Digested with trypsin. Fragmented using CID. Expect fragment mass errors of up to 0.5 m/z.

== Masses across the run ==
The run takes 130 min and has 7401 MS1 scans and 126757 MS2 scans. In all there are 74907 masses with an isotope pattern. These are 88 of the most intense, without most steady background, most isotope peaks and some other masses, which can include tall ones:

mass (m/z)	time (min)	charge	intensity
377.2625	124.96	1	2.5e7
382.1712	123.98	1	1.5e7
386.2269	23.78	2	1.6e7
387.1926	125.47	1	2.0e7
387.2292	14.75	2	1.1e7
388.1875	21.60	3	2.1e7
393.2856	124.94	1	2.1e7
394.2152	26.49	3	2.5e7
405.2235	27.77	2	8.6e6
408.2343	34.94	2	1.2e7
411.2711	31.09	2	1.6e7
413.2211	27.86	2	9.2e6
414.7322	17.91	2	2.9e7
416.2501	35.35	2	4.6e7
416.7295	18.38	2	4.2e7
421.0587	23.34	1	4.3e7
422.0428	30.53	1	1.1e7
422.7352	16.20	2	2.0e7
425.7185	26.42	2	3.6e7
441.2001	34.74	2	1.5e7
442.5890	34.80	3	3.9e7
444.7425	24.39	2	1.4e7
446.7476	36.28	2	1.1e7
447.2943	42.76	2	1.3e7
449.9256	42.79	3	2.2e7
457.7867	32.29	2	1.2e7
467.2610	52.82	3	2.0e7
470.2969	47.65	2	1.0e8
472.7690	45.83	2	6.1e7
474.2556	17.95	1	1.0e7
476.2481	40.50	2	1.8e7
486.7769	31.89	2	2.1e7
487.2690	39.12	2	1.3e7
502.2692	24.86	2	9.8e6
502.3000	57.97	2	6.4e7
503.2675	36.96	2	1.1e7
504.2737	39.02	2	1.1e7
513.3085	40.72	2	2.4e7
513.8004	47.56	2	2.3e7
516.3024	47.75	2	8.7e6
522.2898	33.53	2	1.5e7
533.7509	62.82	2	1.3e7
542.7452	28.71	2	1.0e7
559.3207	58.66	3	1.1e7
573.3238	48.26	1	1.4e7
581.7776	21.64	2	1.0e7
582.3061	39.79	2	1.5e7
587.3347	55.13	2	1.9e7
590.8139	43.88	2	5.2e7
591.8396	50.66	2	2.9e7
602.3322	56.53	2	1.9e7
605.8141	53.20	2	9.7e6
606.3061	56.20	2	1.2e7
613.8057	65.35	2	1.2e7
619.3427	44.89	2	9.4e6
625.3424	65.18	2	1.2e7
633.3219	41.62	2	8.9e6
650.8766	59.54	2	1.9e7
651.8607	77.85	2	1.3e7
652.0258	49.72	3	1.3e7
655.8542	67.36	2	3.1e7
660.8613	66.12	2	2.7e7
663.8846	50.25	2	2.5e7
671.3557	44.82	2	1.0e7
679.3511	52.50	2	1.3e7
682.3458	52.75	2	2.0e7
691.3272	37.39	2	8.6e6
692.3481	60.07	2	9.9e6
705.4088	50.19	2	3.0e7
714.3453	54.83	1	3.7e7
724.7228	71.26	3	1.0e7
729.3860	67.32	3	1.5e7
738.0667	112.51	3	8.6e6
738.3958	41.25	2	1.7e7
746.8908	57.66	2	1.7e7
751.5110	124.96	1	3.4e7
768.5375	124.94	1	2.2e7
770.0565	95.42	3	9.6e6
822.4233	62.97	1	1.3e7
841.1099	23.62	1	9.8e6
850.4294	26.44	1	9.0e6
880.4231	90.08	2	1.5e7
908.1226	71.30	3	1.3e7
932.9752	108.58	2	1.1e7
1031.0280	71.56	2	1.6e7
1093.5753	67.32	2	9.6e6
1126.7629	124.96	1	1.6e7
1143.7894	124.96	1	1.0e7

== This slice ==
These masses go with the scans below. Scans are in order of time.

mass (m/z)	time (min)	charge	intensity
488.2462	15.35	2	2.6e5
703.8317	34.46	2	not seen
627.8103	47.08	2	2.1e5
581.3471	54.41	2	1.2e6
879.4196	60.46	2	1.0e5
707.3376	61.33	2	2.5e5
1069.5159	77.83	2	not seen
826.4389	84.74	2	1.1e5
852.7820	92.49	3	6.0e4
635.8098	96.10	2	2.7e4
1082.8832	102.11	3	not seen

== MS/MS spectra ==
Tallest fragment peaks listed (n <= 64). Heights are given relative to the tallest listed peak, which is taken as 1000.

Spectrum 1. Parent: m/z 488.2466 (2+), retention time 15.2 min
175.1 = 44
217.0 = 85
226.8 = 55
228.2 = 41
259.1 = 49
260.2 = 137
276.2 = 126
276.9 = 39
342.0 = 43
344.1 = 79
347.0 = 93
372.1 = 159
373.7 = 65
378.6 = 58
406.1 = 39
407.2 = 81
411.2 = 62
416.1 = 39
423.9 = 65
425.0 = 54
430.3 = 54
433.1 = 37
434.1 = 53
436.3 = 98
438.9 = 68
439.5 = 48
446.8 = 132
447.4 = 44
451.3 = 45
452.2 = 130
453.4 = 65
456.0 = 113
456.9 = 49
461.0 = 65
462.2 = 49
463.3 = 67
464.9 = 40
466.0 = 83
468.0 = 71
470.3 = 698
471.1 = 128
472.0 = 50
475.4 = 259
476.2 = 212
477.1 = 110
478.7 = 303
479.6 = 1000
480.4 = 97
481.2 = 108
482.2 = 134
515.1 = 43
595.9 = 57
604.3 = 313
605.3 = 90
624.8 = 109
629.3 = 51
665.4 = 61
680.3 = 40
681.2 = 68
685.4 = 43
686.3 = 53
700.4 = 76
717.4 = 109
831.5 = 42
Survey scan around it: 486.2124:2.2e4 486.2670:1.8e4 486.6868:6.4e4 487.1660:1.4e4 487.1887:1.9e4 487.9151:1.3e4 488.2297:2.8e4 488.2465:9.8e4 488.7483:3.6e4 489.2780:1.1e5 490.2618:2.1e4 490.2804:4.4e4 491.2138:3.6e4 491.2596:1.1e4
Ion assignments: 175.1 -> y1, 276.2 -> y2, 347.0 -> y3, 372.1 -> b4, 475.4 -> y4, 479.6 -> p-H2O 2+, 604.3 -> y5, 605.3 -> y5 isotope, 629.3 -> b6, 717.4 -> y6, 831.5 -> y7
Best hit: SGNLEQATR
Chance of being right: 95%

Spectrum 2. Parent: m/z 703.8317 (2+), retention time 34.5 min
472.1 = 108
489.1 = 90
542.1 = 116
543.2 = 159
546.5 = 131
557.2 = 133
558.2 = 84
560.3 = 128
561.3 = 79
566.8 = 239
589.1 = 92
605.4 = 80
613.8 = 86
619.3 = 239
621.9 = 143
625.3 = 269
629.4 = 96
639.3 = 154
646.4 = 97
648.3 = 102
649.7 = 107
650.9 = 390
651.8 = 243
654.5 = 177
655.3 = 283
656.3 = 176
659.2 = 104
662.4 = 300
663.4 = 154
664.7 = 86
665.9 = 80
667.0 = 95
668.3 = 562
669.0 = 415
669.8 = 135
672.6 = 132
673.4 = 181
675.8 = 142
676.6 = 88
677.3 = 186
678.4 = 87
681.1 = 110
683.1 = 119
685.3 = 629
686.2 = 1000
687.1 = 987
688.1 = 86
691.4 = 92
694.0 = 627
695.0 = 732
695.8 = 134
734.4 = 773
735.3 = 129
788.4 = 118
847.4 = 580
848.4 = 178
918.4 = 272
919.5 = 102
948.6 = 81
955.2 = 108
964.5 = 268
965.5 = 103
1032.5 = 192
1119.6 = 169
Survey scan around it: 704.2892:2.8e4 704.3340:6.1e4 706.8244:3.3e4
Ion assignments: 472.1 -> b5-NH3, 489.1 -> b5, 543.2 -> b6-NH3, 560.3 -> b6 or y10 2+, 619.3 -> y5, 655.3 -> b7-H2O, 673.4 -> b7, 695.0 -> p-H2O 2+, 734.4 -> y6, 735.3 -> y6 isotope, 788.4 -> b8, 847.4 -> y7, 848.4 -> y7 isotope, 918.4 -> y8, 919.5 -> y8 isotope, 1032.5 -> y9, 1119.6 -> y10
Best hit: TGESNAIDC[Carbamidomethyl]IQAK
Chance of being right: 99%

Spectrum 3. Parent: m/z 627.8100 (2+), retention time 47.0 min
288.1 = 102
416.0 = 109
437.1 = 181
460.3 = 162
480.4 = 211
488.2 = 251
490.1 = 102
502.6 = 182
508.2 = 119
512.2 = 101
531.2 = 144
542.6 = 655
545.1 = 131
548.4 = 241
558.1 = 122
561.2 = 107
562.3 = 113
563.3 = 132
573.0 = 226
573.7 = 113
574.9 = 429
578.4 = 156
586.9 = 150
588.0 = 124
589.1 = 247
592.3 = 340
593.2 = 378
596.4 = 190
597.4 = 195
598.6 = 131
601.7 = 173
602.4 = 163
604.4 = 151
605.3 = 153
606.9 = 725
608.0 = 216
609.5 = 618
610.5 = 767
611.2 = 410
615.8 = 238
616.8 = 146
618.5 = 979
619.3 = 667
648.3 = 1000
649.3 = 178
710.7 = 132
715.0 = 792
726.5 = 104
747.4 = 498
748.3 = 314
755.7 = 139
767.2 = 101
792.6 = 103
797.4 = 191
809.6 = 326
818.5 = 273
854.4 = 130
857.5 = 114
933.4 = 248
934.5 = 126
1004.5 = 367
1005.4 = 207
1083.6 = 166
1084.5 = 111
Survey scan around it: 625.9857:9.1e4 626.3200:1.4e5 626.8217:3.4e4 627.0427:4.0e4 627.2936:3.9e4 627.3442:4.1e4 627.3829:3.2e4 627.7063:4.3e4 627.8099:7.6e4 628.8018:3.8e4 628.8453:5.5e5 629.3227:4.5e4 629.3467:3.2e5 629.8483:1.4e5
Ion assignments: 288.1 -> y2, 437.1 -> b4, 488.2 -> y4, 490.1 -> b5-H2O, 508.2 -> b5, 589.1 -> b6-H2O, 618.5 -> p-H2O 2+, 648.3 -> y5, 649.3 -> y5 isotope, 747.4 -> y6, 748.3 -> y6 isotope, 767.2 -> b7, 818.5 -> y7, 933.4 -> y8, 934.5 -> y8 isotope, 1004.5 -> y9, 1005.4 -> y9 isotope
Best hit: YSADAVC[Carbamidomethyl]TVLR
Chance of being right: 99%

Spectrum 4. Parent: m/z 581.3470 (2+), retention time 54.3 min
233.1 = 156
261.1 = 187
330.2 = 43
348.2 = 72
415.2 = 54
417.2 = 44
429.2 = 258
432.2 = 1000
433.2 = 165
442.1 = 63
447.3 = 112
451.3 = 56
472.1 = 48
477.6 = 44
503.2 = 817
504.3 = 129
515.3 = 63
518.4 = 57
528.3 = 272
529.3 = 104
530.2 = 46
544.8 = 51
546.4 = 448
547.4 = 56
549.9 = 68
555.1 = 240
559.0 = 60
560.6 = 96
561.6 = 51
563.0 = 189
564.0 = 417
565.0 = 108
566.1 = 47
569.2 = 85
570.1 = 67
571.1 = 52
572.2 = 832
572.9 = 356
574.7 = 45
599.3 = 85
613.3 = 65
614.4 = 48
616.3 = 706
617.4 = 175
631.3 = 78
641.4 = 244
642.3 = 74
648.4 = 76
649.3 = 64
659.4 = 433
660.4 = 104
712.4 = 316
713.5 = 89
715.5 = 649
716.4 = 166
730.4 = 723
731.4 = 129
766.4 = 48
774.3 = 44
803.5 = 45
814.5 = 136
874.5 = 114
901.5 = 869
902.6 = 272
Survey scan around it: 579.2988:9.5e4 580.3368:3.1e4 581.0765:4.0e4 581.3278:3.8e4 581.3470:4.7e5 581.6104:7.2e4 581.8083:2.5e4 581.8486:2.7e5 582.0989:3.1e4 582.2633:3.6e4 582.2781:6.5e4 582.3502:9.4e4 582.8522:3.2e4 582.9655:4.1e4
Ion assignments: 233.1 -> a2, 261.1 -> b2, 330.2 -> b3-H2O, 348.2 -> b3, 415.2 -> y4-NH3, 429.2 -> b4-H2O, 432.2 -> y4, 433.2 -> y4 isotope, 447.3 -> b4, 451.3 -> y9 2+, 503.2 -> y5, 504.3 -> y5 isotope, 528.3 -> b5-H2O, 529.3 -> b5-H2O isotope, 546.4 -> b5, 547.4 -> b5 isotope, 572.2 -> p-H2O 2+, 599.3 -> y6-NH3, 616.3 -> y6, 617.4 -> y6 isotope, 641.4 -> b6-H2O, 642.3 -> b6-H2O isotope, 659.4 -> b6, 660.4 -> b6 isotope, 712.4 -> b7-H2O, 713.5 -> b7-H2O isotope, 715.5 -> y7, 716.4 -> y7 isotope, 730.4 -> b7, 731.4 -> b7 isotope, 814.5 -> y8, 901.5 -> y9, 902.6 -> y9 isotope
Best hit: FLSVVLAPSTK
Chance of being right: 99%

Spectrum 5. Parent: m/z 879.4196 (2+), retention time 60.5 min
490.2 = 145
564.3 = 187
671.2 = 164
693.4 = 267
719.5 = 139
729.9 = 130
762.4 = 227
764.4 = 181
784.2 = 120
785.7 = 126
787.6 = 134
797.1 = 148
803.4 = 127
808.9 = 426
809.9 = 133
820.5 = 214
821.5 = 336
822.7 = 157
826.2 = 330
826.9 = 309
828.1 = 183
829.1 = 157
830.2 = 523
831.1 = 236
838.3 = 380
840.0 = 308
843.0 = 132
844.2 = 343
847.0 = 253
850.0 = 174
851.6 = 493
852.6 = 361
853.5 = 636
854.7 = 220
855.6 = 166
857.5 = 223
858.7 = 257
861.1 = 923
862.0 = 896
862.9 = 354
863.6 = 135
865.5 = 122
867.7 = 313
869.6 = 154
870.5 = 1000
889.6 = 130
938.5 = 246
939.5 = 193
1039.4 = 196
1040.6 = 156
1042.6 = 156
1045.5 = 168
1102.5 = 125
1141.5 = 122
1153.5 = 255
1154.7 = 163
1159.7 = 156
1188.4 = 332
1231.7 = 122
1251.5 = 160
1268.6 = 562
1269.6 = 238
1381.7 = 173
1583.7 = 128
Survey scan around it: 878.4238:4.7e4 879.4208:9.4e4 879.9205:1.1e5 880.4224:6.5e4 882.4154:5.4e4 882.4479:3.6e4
Ion assignments: 490.2 -> b5, 564.3 -> y4, 693.4 -> y5, 762.4 -> y14 2+, 764.4 -> y6, 803.4 -> b8-NH3, 820.5 -> b8, 844.2 -> y15 2+, 851.6 -> y7, 870.5 -> p-H2O 2+, 938.5 -> y8, 1039.4 -> y9, 1040.6 -> y9 isotope, 1153.5 -> y10, 1154.7 -> y10 isotope, 1268.6 -> y11, 1269.6 -> y11 isotope, 1381.7 -> y12, 1583.7 -> b15
Best hit: AYAAIDNTSSAEELFR
Chance of being right: 99%

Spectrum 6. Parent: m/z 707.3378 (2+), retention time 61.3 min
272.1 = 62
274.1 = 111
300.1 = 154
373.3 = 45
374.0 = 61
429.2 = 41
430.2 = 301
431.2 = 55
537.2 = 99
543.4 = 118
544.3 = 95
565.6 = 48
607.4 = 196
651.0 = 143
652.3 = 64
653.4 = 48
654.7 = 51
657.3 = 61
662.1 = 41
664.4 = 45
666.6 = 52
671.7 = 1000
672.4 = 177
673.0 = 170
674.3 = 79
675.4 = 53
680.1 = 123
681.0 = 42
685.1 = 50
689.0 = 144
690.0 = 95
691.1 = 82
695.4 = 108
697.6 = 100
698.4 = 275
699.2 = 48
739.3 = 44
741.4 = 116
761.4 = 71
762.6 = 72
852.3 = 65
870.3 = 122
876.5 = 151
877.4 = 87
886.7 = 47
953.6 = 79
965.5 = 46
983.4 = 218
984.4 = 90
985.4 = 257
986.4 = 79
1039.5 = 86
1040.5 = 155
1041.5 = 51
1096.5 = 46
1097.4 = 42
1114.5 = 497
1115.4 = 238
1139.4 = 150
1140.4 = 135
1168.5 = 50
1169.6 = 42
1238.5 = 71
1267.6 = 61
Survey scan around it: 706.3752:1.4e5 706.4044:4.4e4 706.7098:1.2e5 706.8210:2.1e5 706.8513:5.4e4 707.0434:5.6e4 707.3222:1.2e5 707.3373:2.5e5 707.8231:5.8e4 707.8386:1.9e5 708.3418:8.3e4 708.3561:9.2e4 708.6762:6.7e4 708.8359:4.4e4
Ion assignments: 272.1 -> a2, 300.1 -> b2, 429.2 -> b3, 537.2 -> y4, 651.0 -> y10 2+, 698.4 -> p-H2O 2+, 741.4 -> y6, 870.3 -> y7, 985.4 -> y8, 986.4 -> y8 isotope, 1096.5 -> y9-H2O, 1114.5 -> y9, 1115.4 -> y9 isotope, 1267.6 -> b10
Best hit: IWEDEGFNYIK
Chance of being right: 99%

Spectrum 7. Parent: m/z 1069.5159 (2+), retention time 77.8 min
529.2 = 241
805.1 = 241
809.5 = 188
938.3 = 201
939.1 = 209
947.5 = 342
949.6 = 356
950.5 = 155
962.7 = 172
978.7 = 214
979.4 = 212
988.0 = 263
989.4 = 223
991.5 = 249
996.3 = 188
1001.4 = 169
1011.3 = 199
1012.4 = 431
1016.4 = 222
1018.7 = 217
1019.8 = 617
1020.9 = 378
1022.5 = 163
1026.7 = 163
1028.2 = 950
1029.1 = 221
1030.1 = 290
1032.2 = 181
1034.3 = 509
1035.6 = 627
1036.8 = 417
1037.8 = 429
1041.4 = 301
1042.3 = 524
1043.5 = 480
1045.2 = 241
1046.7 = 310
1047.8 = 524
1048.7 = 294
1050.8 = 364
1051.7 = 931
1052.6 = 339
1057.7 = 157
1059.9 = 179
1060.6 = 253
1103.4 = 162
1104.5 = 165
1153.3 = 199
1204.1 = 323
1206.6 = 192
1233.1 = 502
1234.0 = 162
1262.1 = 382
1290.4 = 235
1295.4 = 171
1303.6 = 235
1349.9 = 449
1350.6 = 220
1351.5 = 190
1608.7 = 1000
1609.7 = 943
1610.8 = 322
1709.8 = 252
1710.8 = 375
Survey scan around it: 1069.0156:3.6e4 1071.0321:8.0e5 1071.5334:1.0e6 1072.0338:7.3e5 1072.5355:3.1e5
Ion assignments: 529.2 -> b6, 805.1 -> y13 2+, 947.5 -> y16 2+, 1016.4 -> b10-H2O, 1018.7 -> y18 2+, 1059.9 -> p-H2O 2+, 1103.4 -> y9, 1608.7 -> y13, 1609.7 -> y13 isotope, 1709.8 -> y14
Best hit: TAALATPFNFDEVDSQWPK selected as M+1
Chance of being right: 45%

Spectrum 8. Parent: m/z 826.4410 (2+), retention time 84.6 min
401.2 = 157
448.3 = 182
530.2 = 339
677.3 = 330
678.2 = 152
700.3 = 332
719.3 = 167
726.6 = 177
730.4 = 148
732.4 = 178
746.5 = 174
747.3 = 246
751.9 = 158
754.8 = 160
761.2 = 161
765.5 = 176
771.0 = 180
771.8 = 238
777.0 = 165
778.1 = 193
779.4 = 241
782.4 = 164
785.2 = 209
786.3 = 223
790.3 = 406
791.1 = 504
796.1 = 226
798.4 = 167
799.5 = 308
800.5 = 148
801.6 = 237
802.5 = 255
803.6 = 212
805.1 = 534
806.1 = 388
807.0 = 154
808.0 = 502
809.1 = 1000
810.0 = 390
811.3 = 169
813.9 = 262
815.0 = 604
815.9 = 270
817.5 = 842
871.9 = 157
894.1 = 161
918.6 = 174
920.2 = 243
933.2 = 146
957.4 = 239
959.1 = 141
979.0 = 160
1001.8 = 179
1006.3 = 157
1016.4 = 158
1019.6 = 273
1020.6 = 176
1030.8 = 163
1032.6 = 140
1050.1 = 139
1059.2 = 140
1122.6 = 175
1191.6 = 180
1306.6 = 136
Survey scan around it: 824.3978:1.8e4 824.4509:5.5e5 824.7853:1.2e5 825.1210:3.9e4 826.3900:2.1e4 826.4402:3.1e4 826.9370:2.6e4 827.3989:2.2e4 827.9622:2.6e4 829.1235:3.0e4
Ion assignments: 401.2 -> y3, 530.2 -> y4, 677.3 -> y5, 678.2 -> y5 isotope, 719.3 -> y12 2+, 790.3 -> y6, 817.5 -> p-H2O 2+, 957.4 -> b9-H2O, 1019.6 -> y8, 1020.6 -> y8 isotope, 1122.6 -> b10, 1191.6 -> y10, 1306.6 -> y11
Best hit: ITMDTATQIFEILR
Chance of being right: 99%

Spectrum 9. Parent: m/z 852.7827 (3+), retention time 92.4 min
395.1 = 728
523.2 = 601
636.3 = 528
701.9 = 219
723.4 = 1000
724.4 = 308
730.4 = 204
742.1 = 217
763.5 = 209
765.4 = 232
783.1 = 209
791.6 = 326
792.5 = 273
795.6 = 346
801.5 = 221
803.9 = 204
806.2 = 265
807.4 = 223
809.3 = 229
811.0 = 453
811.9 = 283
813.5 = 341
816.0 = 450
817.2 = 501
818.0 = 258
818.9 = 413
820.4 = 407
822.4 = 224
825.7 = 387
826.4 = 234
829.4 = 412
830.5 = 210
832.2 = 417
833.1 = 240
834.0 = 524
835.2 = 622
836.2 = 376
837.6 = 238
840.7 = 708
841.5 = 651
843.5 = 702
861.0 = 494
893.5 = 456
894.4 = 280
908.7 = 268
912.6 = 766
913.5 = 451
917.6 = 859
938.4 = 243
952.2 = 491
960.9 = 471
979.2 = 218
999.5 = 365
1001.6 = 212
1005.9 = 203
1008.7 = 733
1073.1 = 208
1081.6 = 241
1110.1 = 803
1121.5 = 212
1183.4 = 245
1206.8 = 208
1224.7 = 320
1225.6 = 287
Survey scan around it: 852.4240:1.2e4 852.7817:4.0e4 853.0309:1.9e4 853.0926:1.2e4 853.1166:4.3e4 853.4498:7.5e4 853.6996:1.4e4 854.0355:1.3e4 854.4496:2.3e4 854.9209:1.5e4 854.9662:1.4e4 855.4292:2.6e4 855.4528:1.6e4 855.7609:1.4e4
Ion assignments: 395.1 -> y3, 523.2 -> y4, 636.3 -> y5, 723.4 -> y6, 724.4 -> y6 isotope, 742.1 -> b14-H2O 2+, 861.0 -> b16 2+, 893.5 -> y8, 894.4 -> y8 isotope, 917.6 -> b17 2+, 952.2 -> b18-H2O 2+, 960.9 -> b18 2+, 979.2 -> y17 2+, 1008.7 -> b19-H2O 2+, 1081.6 -> b20 2+, 1110.1 -> b21 2+, 1224.7 -> b12, 1225.6 -> b12 isotope
Best hit: QTVLGTPTEIAIFEYGLSLQGYR
Chance of being right: 90%

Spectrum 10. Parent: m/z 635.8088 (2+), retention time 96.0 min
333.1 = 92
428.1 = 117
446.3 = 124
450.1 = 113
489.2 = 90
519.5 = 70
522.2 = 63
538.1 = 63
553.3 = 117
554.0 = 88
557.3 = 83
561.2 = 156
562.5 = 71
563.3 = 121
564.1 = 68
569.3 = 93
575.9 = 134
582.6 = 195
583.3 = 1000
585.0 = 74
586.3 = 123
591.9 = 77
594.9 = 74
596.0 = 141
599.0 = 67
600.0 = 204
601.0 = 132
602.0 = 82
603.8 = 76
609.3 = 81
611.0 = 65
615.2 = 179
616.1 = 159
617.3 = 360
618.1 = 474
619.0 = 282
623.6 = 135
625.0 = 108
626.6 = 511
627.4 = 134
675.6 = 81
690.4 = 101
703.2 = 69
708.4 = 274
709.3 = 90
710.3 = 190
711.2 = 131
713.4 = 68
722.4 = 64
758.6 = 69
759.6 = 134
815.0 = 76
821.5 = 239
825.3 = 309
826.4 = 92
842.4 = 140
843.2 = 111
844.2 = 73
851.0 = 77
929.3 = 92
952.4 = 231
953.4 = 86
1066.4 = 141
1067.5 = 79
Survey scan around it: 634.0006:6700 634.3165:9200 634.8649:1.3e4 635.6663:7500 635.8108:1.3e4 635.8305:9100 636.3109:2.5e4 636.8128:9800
Ion assignments: 333.1 -> b3, 446.3 -> b4, 450.1 -> y5, 561.2 -> b5, 563.3 -> y6, 626.6 -> p-H2O 2+, 708.4 -> b6, 709.3 -> b6 isotope, 710.3 -> y7, 821.5 -> b7, 825.3 -> y8, 826.4 -> y8 isotope, 952.4 -> b8, 953.4 -> b8 isotope, 1066.4 -> b10, 1067.5 -> b10 isotope
Best hit: NFAIDFLMGGVS
Chance of being right: 50%
Other contenders: NFALDFLMGGVS [50%]
Mass alone cannot separate the I and L versions.

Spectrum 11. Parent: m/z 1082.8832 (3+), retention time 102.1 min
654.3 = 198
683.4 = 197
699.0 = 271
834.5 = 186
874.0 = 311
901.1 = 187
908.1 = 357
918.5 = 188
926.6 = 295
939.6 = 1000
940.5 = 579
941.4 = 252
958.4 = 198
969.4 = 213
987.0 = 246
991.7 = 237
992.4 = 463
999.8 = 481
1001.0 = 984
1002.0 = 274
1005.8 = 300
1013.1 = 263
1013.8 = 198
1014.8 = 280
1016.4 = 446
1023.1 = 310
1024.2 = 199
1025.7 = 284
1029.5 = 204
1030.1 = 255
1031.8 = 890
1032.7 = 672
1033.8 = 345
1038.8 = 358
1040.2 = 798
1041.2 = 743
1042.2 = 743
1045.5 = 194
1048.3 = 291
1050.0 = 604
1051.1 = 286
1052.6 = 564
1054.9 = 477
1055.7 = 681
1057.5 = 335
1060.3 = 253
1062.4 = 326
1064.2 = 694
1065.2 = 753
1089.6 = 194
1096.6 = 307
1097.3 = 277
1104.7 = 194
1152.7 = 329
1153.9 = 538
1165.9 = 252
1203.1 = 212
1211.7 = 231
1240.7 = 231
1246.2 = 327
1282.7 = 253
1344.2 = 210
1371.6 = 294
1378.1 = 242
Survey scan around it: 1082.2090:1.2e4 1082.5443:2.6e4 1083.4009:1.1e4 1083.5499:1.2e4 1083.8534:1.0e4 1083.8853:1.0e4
Ion assignments: 683.4 -> y7-NH3, 834.5 -> b9, 939.6 -> y10, 940.5 -> y10 isotope, 1040.2 -> b20 2+, 1052.6 -> y11, 1096.6 -> b21 2+, 1165.9 -> y12
Best hit: GFDGGDAVDPTSLLTEEC[Carbamidomethyl]DVLIPAALGGVINK selected as M+3
Chance of being right: 60%

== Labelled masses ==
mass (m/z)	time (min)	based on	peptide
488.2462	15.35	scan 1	SGNLEQATR
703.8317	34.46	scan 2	TGESNAIDC[Carbamidomethyl]IQAK
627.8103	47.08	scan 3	YSADAVC[Carbamidomethyl]TVLR
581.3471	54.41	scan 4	FLSVVLAPSTK
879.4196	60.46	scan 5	AYAAIDNTSSAEELFR
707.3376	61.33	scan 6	IWEDEGFNYIK
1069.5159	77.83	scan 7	TAALATPFNFDEVDSQWPK selected as M+1 (only a guess)
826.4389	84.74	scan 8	ITMDTATQIFEILR
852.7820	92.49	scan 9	QTVLGTPTEIAIFEYGLSLQGYR
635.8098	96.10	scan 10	NFAIDFLMGGVS (I or L uncertain)
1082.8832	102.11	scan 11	GFDGGDAVDPTSLLTEEC[Carbamidomethyl]DVLIPAALGGVINK selected as M+3 (uncertain)